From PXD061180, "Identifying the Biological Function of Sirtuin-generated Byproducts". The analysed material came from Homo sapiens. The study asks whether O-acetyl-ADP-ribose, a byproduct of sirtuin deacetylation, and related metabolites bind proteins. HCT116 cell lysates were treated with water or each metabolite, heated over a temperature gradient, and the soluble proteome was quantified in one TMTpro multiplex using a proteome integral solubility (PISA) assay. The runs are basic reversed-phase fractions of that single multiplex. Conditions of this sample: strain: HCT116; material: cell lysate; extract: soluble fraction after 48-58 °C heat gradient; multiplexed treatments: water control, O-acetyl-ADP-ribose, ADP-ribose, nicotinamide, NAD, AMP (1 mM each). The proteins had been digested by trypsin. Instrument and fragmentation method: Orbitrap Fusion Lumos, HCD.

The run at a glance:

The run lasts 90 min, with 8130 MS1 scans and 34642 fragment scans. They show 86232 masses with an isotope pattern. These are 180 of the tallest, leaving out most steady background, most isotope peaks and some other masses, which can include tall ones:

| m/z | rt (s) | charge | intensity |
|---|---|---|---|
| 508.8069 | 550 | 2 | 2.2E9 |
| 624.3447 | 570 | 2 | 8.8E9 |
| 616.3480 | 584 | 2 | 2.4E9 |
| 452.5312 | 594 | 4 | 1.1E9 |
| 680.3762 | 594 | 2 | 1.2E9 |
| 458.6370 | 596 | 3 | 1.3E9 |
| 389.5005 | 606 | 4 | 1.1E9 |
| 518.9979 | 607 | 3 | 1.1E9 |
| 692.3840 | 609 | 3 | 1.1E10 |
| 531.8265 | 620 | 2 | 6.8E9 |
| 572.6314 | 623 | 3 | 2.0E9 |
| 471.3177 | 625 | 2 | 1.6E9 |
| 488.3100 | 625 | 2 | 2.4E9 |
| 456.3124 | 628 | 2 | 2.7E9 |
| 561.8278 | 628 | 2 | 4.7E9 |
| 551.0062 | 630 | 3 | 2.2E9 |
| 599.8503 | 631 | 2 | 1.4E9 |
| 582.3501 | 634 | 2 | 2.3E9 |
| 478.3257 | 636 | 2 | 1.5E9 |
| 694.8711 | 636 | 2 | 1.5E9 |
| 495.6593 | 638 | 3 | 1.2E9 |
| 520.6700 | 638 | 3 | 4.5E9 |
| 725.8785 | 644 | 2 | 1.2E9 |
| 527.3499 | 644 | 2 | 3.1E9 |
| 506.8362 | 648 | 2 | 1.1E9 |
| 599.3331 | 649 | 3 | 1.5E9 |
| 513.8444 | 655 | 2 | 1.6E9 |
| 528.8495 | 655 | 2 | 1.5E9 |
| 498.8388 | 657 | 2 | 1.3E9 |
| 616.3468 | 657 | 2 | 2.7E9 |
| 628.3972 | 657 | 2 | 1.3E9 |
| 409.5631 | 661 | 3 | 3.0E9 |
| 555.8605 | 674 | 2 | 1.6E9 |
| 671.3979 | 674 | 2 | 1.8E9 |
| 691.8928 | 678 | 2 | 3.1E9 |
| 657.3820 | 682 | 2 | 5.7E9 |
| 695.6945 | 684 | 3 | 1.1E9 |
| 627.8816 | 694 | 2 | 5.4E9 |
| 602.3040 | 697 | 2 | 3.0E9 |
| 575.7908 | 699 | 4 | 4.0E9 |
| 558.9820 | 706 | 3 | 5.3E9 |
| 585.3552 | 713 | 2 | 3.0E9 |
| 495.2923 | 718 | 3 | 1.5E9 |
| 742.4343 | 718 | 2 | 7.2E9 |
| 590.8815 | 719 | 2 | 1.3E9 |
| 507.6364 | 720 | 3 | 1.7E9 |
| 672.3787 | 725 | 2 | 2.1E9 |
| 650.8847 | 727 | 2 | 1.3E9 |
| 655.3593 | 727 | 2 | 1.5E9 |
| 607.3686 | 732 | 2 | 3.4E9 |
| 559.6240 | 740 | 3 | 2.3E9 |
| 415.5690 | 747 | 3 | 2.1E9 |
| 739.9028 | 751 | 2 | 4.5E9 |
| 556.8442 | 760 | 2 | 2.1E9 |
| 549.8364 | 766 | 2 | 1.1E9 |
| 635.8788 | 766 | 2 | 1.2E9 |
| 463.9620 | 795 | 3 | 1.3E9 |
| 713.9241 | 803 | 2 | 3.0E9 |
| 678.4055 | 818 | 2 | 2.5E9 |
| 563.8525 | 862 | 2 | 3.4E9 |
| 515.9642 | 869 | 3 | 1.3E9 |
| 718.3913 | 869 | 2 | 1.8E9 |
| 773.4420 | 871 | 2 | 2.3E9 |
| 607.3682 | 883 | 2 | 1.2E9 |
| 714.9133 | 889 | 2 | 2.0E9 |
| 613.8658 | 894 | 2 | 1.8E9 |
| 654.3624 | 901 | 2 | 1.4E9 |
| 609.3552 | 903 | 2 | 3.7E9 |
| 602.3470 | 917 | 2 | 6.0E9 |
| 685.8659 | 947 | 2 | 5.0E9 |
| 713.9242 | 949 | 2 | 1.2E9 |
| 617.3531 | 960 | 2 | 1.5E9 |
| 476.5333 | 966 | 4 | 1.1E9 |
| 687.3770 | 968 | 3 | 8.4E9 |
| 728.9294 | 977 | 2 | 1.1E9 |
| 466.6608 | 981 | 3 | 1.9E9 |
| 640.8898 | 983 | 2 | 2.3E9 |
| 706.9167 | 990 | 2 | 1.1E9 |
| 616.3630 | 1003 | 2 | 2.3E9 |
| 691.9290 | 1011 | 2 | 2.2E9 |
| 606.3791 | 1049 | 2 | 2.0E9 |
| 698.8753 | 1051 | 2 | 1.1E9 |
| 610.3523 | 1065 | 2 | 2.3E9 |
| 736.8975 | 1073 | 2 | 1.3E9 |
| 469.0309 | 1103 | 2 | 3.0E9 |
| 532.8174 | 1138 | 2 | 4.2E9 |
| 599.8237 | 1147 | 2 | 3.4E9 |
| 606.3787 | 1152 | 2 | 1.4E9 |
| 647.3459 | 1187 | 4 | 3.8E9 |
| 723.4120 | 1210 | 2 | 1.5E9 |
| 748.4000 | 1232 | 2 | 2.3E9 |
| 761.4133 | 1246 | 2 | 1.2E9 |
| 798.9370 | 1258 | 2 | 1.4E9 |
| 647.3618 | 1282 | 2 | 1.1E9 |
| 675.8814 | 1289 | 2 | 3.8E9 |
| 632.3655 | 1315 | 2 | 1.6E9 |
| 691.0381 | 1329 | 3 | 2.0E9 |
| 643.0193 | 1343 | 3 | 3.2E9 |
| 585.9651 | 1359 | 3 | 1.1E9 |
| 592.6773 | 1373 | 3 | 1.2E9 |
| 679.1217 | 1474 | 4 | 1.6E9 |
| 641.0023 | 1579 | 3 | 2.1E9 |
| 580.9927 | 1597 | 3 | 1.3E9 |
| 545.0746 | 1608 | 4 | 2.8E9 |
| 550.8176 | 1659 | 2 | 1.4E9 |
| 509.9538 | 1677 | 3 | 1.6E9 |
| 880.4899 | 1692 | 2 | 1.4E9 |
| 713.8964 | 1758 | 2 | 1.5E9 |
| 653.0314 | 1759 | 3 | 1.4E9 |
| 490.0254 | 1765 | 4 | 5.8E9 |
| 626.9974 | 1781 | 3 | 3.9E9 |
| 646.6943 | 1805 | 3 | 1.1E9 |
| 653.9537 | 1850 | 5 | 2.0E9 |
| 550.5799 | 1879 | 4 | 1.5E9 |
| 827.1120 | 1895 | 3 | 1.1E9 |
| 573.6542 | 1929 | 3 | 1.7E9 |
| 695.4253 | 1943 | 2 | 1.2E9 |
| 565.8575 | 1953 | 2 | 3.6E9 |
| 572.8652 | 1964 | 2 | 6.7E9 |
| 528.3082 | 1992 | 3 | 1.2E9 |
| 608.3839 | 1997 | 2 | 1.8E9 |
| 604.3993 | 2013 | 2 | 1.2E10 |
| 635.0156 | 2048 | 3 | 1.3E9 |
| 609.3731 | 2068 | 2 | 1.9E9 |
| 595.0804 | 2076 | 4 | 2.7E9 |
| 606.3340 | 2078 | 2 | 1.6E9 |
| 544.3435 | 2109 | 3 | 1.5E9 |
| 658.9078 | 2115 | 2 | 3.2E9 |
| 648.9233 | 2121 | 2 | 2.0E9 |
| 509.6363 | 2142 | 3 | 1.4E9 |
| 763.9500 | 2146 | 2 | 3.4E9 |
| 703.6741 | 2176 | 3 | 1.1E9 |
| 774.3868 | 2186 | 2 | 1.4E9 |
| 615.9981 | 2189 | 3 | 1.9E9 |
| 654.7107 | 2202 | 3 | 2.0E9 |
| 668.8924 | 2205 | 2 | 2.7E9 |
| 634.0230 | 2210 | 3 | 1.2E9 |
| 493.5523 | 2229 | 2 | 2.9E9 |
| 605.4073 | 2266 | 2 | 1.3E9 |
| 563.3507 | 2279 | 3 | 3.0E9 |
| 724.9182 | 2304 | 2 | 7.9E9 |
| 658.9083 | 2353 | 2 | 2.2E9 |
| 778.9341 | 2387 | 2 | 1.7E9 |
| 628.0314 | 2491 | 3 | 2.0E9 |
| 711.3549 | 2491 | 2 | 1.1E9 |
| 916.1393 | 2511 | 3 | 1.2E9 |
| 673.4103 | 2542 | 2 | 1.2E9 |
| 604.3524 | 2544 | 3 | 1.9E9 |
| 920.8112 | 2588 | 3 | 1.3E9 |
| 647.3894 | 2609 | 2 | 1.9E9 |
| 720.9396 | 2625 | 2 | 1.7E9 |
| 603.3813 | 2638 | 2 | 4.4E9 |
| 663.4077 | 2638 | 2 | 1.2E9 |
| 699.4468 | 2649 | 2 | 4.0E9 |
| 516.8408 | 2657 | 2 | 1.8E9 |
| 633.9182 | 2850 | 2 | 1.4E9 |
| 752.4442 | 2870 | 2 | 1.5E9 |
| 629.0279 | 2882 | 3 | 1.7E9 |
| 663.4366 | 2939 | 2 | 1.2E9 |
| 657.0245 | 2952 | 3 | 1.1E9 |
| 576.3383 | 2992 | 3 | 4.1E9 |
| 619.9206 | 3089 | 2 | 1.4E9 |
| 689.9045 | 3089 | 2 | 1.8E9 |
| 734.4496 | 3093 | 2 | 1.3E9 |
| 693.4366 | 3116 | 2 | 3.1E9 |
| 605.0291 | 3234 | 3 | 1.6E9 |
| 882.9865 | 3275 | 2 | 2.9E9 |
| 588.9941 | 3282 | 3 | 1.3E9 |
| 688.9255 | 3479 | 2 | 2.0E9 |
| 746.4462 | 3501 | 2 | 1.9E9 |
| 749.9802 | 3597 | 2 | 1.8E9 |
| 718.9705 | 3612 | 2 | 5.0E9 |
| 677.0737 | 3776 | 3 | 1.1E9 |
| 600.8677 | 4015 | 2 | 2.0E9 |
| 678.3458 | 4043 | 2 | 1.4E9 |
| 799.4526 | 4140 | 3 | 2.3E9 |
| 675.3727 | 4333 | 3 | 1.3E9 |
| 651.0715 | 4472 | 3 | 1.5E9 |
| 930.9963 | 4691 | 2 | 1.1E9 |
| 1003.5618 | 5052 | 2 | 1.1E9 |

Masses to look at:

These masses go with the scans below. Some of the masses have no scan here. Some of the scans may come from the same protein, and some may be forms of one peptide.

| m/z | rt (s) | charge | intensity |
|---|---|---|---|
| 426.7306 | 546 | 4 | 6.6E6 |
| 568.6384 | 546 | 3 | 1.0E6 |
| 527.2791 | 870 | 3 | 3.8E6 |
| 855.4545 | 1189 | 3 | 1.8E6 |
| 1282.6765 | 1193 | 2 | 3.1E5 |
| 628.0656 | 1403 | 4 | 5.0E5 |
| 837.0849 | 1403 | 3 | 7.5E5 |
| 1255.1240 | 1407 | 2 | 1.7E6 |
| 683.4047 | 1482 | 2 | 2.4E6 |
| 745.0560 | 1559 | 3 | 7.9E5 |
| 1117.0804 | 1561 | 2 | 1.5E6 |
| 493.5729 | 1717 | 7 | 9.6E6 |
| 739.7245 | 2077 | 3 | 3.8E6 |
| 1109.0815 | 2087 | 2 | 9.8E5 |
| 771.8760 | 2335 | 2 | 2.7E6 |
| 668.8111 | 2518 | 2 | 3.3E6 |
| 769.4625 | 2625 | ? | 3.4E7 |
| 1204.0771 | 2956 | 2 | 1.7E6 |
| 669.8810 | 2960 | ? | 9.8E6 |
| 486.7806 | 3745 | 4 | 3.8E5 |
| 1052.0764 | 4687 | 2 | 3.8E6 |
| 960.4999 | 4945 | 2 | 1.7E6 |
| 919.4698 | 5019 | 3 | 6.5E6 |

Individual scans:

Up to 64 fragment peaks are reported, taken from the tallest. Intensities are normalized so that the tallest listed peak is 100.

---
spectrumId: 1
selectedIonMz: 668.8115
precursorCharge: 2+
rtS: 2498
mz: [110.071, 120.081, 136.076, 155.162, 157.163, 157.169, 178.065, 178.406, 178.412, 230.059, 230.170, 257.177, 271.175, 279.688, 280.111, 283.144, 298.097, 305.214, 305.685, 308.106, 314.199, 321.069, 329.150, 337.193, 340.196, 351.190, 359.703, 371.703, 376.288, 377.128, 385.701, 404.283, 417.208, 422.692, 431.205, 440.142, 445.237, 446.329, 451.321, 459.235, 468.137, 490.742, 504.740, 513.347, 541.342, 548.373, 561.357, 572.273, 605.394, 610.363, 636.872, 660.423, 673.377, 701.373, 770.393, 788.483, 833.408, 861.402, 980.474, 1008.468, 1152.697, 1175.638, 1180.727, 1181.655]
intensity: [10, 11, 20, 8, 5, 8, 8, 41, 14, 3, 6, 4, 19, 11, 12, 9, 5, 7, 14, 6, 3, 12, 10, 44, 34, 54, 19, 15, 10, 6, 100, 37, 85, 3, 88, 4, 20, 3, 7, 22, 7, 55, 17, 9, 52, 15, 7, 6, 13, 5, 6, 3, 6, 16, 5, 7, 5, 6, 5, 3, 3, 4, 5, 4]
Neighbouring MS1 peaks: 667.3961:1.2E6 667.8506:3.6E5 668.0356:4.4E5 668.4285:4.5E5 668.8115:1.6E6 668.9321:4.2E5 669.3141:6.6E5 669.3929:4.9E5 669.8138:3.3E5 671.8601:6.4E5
Annotated peaks:
431.205 b4++
541.342 b2
404.283 b1
136.076 imm(Y)
504.740 b5++
701.373 b3
120.081 imm(F)
376.288 a1
110.071 imm(H)
329.150 y2
513.347 a2
468.137 int. C(cam)C(cam)F
305.214 whole tag
861.402 b4
673.377 a3
980.474 a5
833.408 a4
1008.468 b5
Candidates, best first: {"(tmtpro)-VHC(cam)C(cam)FYF": "90%"}

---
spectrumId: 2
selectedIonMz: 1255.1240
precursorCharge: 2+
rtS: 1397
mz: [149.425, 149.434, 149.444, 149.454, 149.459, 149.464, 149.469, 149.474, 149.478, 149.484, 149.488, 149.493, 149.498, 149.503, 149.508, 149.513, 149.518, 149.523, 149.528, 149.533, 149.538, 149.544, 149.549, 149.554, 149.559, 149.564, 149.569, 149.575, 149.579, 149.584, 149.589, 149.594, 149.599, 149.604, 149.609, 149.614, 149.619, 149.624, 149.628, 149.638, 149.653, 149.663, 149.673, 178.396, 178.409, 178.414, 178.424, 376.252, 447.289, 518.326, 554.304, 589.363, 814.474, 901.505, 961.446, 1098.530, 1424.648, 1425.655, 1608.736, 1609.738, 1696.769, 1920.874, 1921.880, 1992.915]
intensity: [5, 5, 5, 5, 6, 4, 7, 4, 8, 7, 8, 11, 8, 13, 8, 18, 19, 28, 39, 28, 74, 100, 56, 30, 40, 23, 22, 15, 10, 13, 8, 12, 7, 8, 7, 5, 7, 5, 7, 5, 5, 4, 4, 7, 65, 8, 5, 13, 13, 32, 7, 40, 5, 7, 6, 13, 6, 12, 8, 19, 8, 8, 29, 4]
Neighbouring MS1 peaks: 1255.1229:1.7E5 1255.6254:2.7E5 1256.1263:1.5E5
Annotated peaks:
589.363 b4
518.326 b3
447.289 b2
1098.530 y11
376.252 b1
1608.736 y17
1920.874 y21
901.505 b8
554.304 y6
1424.648 y15
814.474 b7
Candidates, best first: {"(tmtpro)-AAAAPGASPSPGGDAAWSEAGPGPR": "90%"}

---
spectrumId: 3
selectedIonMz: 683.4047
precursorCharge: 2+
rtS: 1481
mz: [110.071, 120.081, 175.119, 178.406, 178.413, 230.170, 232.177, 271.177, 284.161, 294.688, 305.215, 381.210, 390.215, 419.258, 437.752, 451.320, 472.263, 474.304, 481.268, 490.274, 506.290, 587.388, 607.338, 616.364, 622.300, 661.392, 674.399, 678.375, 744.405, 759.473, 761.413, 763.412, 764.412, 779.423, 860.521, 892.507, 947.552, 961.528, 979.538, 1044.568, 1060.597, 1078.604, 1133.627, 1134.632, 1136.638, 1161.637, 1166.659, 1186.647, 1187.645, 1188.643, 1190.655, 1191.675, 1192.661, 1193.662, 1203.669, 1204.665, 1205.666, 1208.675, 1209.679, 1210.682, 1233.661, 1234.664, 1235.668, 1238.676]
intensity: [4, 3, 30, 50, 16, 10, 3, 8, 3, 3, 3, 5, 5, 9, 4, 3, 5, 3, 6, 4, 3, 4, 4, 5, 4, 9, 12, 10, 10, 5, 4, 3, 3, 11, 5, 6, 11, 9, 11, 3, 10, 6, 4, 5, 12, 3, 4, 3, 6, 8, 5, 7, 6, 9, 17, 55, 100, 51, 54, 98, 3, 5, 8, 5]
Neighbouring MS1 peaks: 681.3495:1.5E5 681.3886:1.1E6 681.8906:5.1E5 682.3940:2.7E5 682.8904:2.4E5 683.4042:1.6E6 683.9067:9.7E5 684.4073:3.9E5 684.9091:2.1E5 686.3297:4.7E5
Annotated peaks:
175.119 y1
674.399 precursor-H2O++
779.423 b5
979.538 b7
947.552 y9
678.375 b4
1060.597 b8-H2O
419.258 b1
961.528 b7-H2O
271.177 y2-NH3
892.507 b6
1078.604 b8
759.473 y7
860.521 y8
607.338 b3
761.413 b5-H2O
587.388 y5
474.304 y4
305.215 whole tag
506.290 b2
Candidates, best first: {"(tmtpro)-NSTATLSVIR": "99%"}

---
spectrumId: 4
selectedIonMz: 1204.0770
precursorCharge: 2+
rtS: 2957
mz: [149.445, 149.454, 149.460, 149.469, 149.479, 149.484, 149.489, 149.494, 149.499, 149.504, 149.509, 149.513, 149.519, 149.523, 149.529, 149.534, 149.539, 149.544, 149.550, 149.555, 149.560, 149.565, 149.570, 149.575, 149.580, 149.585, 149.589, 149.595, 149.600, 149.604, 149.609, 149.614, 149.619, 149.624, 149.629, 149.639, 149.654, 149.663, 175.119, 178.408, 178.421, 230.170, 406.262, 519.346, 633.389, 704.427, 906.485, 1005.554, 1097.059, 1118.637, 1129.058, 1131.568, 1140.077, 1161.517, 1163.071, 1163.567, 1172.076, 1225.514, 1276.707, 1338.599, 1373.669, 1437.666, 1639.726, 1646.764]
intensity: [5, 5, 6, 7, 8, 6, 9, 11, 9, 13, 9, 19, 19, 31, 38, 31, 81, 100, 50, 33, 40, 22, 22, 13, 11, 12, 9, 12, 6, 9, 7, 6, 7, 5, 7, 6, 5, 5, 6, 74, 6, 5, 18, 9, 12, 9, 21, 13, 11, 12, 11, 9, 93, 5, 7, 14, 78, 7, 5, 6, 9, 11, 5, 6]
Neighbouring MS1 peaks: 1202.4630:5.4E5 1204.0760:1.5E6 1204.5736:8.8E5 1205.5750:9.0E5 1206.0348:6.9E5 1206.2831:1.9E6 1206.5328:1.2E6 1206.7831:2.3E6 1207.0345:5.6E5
Annotated peaks:
1172.076 precursor-CH4SO++
906.485 b6
406.262 b1
1005.554 b7
1118.637 b8
633.389 b3
1437.666 y12-CH4SO
519.346 b2
704.427 b4
1225.514 y10-CH4SO
1338.599 y11-CH4SO
175.119 y1
1276.707 b10
1639.726 y14-CH4SO
Candidates, best first: {"(tmtpro)-TLNASDVLSAM(ox)EEM(ox)EFQR": "90%"}

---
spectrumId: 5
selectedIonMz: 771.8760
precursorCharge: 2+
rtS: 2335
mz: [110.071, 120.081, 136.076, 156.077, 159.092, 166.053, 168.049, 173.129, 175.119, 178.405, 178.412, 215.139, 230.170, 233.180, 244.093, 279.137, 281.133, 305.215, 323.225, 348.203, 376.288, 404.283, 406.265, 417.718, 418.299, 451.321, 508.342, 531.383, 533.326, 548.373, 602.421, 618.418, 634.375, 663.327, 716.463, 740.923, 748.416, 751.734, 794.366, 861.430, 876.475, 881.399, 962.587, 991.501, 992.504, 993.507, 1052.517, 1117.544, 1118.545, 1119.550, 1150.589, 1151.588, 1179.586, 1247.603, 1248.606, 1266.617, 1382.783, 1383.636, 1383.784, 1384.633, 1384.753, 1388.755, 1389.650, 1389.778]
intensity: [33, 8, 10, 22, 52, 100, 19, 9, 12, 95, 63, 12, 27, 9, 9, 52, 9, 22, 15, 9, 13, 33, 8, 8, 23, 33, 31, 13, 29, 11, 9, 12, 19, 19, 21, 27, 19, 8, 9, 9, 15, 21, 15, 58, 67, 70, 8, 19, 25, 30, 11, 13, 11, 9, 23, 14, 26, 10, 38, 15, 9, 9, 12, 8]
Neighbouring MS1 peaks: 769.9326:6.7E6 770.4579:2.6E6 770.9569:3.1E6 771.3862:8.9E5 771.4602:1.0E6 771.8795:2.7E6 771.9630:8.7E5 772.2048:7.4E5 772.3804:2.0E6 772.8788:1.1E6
Annotated peaks:
166.053 y1
993.507 b6 13C2
992.504 b6 13C
991.501 b6
159.092 imm(W)
279.137 y2
404.283 b1
533.326 b2
305.215 whole tag
634.375 b3
748.416 b4
876.475 b5
376.288 a1
215.139 y2-CH4SO
Candidates, best first: {"(tmtpro)-VETNQDWSLM(ox)": "99%"}

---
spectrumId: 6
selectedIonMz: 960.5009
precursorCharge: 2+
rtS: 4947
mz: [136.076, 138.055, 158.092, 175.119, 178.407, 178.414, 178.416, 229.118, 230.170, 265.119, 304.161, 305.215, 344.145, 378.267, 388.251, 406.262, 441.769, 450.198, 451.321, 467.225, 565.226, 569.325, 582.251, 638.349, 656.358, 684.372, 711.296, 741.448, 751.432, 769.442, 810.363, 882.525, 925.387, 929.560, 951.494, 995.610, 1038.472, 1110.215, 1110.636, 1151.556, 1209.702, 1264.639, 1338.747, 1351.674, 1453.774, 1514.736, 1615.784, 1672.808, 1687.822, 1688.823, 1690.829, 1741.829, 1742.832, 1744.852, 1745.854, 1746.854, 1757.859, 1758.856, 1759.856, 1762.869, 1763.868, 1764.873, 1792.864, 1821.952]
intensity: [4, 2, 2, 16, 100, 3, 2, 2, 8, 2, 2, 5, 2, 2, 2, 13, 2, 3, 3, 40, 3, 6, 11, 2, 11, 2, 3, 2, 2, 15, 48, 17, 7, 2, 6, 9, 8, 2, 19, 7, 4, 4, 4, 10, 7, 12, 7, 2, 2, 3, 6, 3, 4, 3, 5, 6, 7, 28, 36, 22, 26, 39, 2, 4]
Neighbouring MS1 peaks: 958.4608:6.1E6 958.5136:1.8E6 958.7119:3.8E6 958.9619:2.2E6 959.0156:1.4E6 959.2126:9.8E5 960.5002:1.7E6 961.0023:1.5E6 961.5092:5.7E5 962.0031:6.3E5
Annotated peaks:
810.363 y6
467.225 y3
1110.636 b7
882.525 b5
175.119 y1
769.442 b4
406.262 b1
1514.736 y12
582.251 y4
656.358 b3
1351.674 y11
995.610 b6
1038.472 y8
925.387 y7
1151.556 y9
1453.774 b10
951.494 precursor-H2O++
569.325 b2
305.215 whole tag
1209.702 b8
1264.639 y10
1338.747 b9
136.076 imm(Y)
450.198 y3-NH3
711.296 y5
565.226 y4-NH3
344.145 int. DVE
304.161 y2
751.432 b4-H2O
229.118 int. LD
638.349 b3-H2O
378.267 a1
741.448 a4
158.092 y1-NH3
Candidates, best first: {"(tmtpro)-TYSLLLDVEDYER": "99%"}

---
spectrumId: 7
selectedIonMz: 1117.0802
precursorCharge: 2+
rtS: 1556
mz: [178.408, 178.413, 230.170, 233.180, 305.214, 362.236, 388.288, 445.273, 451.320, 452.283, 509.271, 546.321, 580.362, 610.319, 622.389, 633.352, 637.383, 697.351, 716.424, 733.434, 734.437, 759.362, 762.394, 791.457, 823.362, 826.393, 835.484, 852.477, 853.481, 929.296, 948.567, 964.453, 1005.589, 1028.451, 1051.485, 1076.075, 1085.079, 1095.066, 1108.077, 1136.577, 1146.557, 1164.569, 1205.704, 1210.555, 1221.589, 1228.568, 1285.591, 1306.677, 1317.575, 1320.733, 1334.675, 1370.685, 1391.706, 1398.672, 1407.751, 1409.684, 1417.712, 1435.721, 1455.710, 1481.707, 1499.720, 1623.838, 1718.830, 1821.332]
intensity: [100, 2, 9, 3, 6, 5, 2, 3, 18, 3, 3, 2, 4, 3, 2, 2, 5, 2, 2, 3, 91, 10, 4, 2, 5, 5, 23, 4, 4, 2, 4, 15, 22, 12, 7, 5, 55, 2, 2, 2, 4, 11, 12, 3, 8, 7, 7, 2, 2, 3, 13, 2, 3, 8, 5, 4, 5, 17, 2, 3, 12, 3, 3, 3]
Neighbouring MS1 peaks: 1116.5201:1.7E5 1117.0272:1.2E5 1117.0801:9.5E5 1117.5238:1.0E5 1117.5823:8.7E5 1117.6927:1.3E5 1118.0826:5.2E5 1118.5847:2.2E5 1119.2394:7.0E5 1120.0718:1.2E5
Annotated peaks:
734.437 y4
1085.079 precursor-CH4SO++
835.484 y5
1005.589 y7
451.320 y1
1435.721 b12-CH4SO
964.453 b7-CH4SO
1334.675 b11-CH4SO
1205.704 y9
1028.451 b7
1499.720 b12
1164.569 b9-CH4SO
1398.672 b11
1221.589 b10-CH4SO
1228.568 b9
1051.485 b8-CH4SO
1285.591 b10
305.214 whole tag
826.393 b5
1407.751 y11
637.383 y3
362.236 b1
948.567 y6
762.394 b5-CH4SO
580.362 y2
610.319 b3
1623.838 y13
509.271 b2
1210.555 b9-H2O
1718.830 b15-CH4SO
1481.707 b12-H2O
445.273 b2-CH4SO
1320.733 y10
546.321 b3-CH4SO
633.352 b4-CH4SO
1370.685 a11
716.424 y4-H2O
1108.077 precursor-H2O++
697.351 b4
Candidates, best first: {"(tmtpro)-GM(ox)TSESDSIGLTPGEK(tmtpro)": "99%"}

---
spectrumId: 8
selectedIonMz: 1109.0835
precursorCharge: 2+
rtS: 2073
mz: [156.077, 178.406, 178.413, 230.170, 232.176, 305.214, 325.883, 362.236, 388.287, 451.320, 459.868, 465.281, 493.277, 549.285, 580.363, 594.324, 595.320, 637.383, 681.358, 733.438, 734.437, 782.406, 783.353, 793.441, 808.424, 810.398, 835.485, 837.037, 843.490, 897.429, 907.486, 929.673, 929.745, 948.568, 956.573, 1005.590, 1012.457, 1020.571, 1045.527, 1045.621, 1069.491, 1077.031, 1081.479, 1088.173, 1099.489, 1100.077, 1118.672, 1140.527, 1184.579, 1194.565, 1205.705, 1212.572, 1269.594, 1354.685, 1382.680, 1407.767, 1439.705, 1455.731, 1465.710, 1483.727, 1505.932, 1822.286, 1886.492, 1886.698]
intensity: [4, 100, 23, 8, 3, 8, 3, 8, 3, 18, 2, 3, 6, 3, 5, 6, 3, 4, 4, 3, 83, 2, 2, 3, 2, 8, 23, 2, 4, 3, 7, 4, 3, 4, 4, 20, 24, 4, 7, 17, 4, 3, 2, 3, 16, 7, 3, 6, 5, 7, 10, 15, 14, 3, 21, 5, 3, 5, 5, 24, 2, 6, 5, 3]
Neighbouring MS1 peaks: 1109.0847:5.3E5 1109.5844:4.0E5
Against scan 7, this peptide measures about 15.99 Da lighter. Recurring here: that scan's y2, y3, y4, y5, y6, y7, y9 and y11. Moved by the same mass: that scan's b2 to 493.277, b3 to 594.324, b4 to 681.358, b5 to 810.398, b7 to 1012.457.
Annotated peaks:
734.437 y4
1012.457 b7
1483.727 b12
835.485 y5
1382.680 b11
1005.590 y7
451.320 y1
1099.489 b8
1212.572 b9
1269.594 b10
1205.705 y9
305.214 whole tag
810.398 b5
362.236 b1
1194.565 b9-H2O
1100.077 precursor-H2O++
493.277 b2
594.324 b3
1407.767 y11
1465.710 b12-H2O
1184.579 a9
580.363 y2
1455.731 a12
637.383 y3
681.358 b4
948.568 y6
465.281 a2
1354.685 a11
897.429 b6
1118.672 y8
782.406 a5
1081.479 b8-H2O
Candidates, best first: {"(tmtpro)-GMTSESDSIGLTPGEK(tmtpro)": "99%"}

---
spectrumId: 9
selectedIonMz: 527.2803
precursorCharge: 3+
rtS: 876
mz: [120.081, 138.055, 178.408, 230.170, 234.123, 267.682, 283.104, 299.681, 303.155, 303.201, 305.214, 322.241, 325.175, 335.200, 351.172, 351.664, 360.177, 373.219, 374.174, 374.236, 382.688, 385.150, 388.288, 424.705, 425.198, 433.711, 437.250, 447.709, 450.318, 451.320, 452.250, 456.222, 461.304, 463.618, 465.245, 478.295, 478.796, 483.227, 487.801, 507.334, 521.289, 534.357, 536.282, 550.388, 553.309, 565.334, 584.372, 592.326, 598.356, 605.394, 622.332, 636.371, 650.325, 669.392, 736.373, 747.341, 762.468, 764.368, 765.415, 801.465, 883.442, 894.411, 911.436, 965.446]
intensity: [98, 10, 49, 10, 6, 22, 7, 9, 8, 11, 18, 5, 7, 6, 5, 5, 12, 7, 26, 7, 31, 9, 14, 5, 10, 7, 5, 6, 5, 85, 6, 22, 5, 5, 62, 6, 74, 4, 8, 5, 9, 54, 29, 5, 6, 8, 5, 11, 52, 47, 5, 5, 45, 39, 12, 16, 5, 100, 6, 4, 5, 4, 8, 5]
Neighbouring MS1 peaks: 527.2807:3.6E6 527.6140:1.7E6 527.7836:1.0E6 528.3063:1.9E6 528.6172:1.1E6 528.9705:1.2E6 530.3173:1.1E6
Annotated peaks:
764.368 b4
120.081 imm(F)
451.320 y1
465.245 b1
534.357 y2-CH4SO
598.356 y2
605.394 y3-CH4SO
650.325 b3
669.392 y3
536.282 b2
267.682 y2-CH4SO++
305.214 whole tag
747.341 b4-NH3
736.373 a4
303.201 y3-CH4SO++
299.681 y2++
911.436 b5
335.200 y3++
883.442 a5
622.332 a3
437.250 a1
965.446 b6-NH3
894.411 b5-NH3
Candidates, best first: {"(tmtpro)-C(cam)ANNFAM(ox)K(tmtpro)": "99%"}

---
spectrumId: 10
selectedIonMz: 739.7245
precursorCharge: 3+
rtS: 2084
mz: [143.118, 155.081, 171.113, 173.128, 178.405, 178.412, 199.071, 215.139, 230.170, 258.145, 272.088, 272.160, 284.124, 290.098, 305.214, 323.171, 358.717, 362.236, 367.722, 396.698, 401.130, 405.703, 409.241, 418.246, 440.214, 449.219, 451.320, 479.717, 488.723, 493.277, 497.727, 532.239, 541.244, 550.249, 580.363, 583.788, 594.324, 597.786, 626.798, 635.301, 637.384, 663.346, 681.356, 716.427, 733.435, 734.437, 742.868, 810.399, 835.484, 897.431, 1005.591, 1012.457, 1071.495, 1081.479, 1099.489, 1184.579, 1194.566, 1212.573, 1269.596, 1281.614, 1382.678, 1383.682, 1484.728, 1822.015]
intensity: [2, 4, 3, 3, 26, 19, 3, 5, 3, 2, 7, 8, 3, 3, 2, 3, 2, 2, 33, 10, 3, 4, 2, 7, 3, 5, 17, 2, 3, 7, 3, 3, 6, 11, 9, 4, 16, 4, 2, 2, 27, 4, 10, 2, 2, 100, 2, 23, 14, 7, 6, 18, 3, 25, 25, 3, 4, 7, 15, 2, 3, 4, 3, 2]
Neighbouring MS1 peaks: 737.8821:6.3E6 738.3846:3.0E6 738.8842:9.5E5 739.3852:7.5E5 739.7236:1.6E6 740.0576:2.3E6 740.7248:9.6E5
The same neutral mass as scan 8, at another charge and at about the same time. Shared peaks include scan 8's b10, b11, y1, y2, y3, y4, y5 and y7.
Annotated peaks:
734.437 y4
367.722 y4++
637.384 y3
1099.489 b8
1081.479 b8-H2O
810.399 b5
1012.457 b7
451.320 y1
594.324 b3
1269.596 b10
835.484 y5
681.356 b4
580.363 y2
272.160 int. GLT
493.277 b2
1212.573 b9
418.246 y5++
897.431 b6
272.088 int. SDS-H2O
1005.591 y7
215.139 int. LT
1383.682 b11 13C
663.346 b4-H2O
155.081 int. PG
1194.566 b9-H2O
1184.579 a9
171.113 int. IG
1382.678 b11
1071.495 a8
284.124 int. PGE
290.098 int. SDS
305.214 whole tag
143.118 int. IG-CO
358.717 y4-H2O++
362.236 b1
716.427 y4-H2O
409.241 y5-H2O++
258.145 int. SIG
Candidates, best first: {"(tmtpro)-GMTSESDSIGLTPGEK(tmtpro)": "99%"}

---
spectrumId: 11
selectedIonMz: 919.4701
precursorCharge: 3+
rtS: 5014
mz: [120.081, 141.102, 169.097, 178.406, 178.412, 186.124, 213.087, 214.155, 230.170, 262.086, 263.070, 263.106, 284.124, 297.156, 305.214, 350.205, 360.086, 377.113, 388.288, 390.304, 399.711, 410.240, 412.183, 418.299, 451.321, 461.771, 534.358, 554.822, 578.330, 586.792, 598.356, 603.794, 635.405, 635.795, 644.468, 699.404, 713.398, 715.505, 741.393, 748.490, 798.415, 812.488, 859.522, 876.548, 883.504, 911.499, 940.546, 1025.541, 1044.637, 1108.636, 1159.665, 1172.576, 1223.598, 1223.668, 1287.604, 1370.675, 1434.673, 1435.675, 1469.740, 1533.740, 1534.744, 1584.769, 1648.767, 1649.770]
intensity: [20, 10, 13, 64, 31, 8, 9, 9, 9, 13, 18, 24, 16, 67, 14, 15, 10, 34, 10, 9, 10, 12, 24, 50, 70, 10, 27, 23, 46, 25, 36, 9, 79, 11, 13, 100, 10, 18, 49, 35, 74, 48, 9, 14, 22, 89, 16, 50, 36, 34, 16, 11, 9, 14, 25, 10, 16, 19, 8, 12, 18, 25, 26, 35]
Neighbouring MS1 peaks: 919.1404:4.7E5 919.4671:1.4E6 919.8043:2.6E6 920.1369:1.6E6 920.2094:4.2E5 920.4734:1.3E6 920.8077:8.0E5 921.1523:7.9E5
Annotated peaks:
699.404 y3
911.499 b5
635.405 y3-CH4SO
798.415 b4
451.321 y1
297.156 int. PAQ
418.299 b1
1025.541 b6
741.393 b3
812.488 y4
578.330 b2
598.356 y2
1044.637 y7-CH4SO
1649.770 b11 13C
748.490 y4-CH4SO
1108.636 y7
377.113 int. NM(ox)D
534.358 y2-CH4SO
1648.767 b11
1287.604 b8
1584.769 b11-CH4SO
412.183 int. DPAQ
554.822 y7++
883.504 a5
120.081 imm(F)
1435.675 b9 13C
263.070 int. M(ox)D
1534.744 b10 13C
1159.665 y8-CH4SO
940.546 y5
1434.673 b9
284.124 int. DPA
350.205 y3++
305.214 whole tag
876.548 y5-CH4SO
1223.668 y8
169.097 int. PA
262.086 int. NM(ox)
1533.740 b10
410.240 int. PAQI
1172.576 b7
713.398 a3
461.771 y5-H2O++
141.102 int. PA-CO
1370.675 b9-CH4SO
213.087 int. DP
390.304 a1
1469.740 b10-CH4SO
Candidates, best first: {"(tmtpro)-LC(cam)YGLNM(ox)DFVDPAQITM(ox)K(tmtpro)": "99%"}

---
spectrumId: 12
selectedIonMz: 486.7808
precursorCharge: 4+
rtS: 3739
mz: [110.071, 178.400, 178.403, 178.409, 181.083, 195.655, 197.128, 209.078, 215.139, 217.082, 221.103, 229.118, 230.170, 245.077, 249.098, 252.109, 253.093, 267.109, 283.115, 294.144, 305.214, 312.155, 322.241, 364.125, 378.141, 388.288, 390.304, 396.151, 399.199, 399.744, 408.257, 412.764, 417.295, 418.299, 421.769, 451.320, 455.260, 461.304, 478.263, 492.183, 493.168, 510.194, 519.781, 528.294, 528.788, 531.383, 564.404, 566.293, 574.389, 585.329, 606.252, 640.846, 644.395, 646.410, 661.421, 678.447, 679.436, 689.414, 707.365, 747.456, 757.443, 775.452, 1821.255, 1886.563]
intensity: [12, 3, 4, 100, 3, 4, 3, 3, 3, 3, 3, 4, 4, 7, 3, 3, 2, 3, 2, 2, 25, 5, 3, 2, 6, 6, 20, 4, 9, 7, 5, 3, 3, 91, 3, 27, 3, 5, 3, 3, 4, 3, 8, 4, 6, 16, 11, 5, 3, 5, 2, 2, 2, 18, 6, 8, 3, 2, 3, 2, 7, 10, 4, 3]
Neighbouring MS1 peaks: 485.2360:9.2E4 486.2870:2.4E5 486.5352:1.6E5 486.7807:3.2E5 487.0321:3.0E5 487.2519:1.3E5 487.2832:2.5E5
Annotated peaks: none
Candidates, best first: unassigned

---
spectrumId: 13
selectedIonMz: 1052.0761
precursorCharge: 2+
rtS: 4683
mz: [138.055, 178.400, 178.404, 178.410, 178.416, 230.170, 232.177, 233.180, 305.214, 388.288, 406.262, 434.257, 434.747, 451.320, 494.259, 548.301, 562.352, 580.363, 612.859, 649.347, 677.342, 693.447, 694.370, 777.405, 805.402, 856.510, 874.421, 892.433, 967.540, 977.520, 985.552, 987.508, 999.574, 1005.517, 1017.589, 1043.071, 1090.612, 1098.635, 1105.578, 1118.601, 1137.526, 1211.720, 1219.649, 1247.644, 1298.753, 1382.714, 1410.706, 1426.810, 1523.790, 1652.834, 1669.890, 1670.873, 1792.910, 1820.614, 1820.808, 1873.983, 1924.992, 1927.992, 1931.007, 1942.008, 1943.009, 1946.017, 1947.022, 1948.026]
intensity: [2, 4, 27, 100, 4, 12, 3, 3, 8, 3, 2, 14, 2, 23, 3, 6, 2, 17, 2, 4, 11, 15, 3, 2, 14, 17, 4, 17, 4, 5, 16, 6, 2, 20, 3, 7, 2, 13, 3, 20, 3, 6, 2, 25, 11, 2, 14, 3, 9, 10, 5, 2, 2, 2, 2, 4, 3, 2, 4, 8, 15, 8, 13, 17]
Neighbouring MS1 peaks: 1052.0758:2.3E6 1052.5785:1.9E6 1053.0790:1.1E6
Annotated peaks:
1247.644 b8
451.320 y1
1118.601 b7
1005.517 b6
856.510 y4
580.363 y2
892.433 b5
985.552 y5
693.447 y3
805.402 b4
434.257 b1
1410.706 b9
1098.635 y6
1298.753 y8
677.342 b3
1652.834 b11
1523.790 b10
305.214 whole tag
1043.071 precursor-H2O++
987.508 b6-H2O
1211.720 y7
548.301 b2
1669.890 y11
977.520 a6
649.347 a3
874.421 b5-H2O
967.540 y5-H2O
1426.810 y9
406.262 a1
777.405 a4
1382.714 a9
1219.649 a8
562.352 y2-H2O
1090.612 a7
Candidates, best first: {"(tmtpro)-ENEQSLLEYLEK(tmtpro)": "99%"}

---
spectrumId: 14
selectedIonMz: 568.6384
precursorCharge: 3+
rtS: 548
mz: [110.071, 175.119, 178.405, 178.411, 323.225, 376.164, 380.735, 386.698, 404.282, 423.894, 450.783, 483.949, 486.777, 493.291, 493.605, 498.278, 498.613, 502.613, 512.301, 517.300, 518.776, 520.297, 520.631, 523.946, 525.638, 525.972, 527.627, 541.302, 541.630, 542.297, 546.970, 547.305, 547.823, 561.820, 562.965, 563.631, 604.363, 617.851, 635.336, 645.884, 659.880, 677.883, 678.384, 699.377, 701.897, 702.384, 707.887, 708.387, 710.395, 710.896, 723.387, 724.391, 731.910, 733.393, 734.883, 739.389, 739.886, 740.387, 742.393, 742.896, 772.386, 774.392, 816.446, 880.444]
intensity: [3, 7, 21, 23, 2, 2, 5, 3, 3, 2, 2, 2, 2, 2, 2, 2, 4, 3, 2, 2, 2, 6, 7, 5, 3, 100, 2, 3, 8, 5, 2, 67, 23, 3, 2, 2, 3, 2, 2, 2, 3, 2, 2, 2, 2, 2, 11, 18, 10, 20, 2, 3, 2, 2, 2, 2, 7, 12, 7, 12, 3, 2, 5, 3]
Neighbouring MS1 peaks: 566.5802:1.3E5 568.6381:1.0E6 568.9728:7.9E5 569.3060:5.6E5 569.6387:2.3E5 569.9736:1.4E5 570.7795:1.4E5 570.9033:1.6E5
Annotated peaks:
547.305 precursor-CH4SO+++
175.119 y1
380.735 b4++
110.071 imm(H)
561.820 b7++
404.282 b1
880.444 y7-CH4SO
604.363 b3
493.291 b6++
562.965 precursor-NH3+++
635.336 b8++
Candidates, best first: {"(tmtpro)-VAERPQHM(ox)LM(ox)R": "90%"}

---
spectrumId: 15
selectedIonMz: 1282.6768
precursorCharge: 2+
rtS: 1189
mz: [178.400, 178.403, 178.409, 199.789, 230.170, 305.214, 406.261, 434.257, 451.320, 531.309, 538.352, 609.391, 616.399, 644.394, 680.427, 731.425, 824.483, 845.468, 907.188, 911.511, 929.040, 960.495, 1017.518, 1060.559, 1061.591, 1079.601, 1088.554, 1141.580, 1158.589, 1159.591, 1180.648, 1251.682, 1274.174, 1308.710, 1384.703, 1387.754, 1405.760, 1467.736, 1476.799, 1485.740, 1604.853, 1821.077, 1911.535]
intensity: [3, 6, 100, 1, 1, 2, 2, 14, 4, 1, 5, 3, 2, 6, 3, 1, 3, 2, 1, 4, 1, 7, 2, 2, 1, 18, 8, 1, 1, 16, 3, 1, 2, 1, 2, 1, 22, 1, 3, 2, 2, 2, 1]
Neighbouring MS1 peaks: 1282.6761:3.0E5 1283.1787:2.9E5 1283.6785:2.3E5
Annotated peaks:
1405.760 y13
1079.601 y9
1159.591 b9
434.257 b1
1088.554 b8
960.495 b6
644.394 b3
538.352 y2
451.320 y1
911.511 y7
1180.648 y10
680.427 y4
609.391 y3
1476.799 y14
824.483 y6
1060.559 a8
406.261 a1
1384.703 b12
1017.518 b7
616.399 a3
1274.174 precursor-NH3++
1604.853 y16
1485.740 b13
305.214 whole tag
845.468 b5
731.425 b4
531.309 b2
1467.736 b13-H2O
1308.710 y12
1251.682 y11
1387.754 y13-H2O
1061.591 y9-H2O
1141.580 b9-H2O
Candidates, best first: {"(tmtpro)-EPLSNDGAAPGATPASGSAASK(tmtpro)": "99%"}

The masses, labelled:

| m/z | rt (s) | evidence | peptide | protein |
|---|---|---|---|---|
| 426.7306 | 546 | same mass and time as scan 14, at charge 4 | (tmtpro)-VAERPQHM(ox)LM(ox)R | RRM1 |
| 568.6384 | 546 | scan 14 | (tmtpro)-VAERPQHM(ox)LM(ox)R | RRM1 |
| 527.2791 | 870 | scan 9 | (tmtpro)-C(cam)ANNFAM(ox)K(tmtpro) | POLE3 |
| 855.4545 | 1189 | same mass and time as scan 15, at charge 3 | (tmtpro)-EPLSNDGAAPGATPASGSAASK(tmtpro) | VPS11 |
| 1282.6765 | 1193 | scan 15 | (tmtpro)-EPLSNDGAAPGATPASGSAASK(tmtpro) | VPS11 |
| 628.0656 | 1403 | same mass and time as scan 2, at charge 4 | (tmtpro)-AAAAPGASPSPGGDAAWSEAGPGPR | MSH6 |
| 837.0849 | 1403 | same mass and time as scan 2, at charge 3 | (tmtpro)-AAAAPGASPSPGGDAAWSEAGPGPR | MSH6 |
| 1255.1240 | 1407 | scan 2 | (tmtpro)-AAAAPGASPSPGGDAAWSEAGPGPR | MSH6 |
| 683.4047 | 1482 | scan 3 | (tmtpro)-NSTATLSVIR | VPS11 |
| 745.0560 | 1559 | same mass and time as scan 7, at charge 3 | (tmtpro)-GM(ox)TSESDSIGLTPGEK(tmtpro) | MSH6 |
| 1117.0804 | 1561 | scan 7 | (tmtpro)-GM(ox)TSESDSIGLTPGEK(tmtpro) | MSH6 |
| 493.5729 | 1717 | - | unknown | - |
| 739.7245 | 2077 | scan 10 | (tmtpro)-GMTSESDSIGLTPGEK(tmtpro) | MSH6 |
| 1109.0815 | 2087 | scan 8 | (tmtpro)-GMTSESDSIGLTPGEK(tmtpro) | MSH6 |
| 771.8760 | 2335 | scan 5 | (tmtpro)-VETNQDWSLM(ox) | RRM1 |
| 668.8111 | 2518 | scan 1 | (tmtpro)-VHC(cam)C(cam)FYF | SEPTIN2 |
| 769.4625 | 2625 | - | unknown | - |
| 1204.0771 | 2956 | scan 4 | (tmtpro)-TLNASDVLSAM(ox)EEM(ox)EFQR | POLE3 |
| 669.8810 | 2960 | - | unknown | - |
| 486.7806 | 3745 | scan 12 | unknown | - |
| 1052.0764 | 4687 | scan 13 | (tmtpro)-ENEQSLLEYLEK(tmtpro) | MSH6 |
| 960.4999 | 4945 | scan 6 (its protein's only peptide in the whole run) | (tmtpro)-TYSLLLDVEDYER | PATL1 (rests on one peptide) |
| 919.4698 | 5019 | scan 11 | (tmtpro)-LC(cam)YGLNM(ox)DFVDPAQITM(ox)K(tmtpro) | RRM1 |

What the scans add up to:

- Scans 2, 7, 8, 10 and 13: 3 peptides of DNA mismatch repair protein Msh6 (MSH6, P52701). These scans cover residues 34-58, 661-676 and 946-957 of its 1360 residues.
- Scans 3 and 15: 2 peptides of Vacuolar protein sorting-associated protein 11 homolog (VPS11, Q9H270). These scans cover residues 20-41 and 763-772 of its 941 residues.
- Scans 4 and 9: 2 peptides of DNA polymerase epsilon subunit 3 (POLE3, Q9NRF9). These scans cover residues 51-58 and 63-80 of its 147 residues.
- Scans 5, 11 and 14: 3 peptides of Ribonucleoside-diphosphate reductase large subunit (RRM1, P23921). These scans cover residues 25-42, 163-173 and 342-351 of its 792 residues.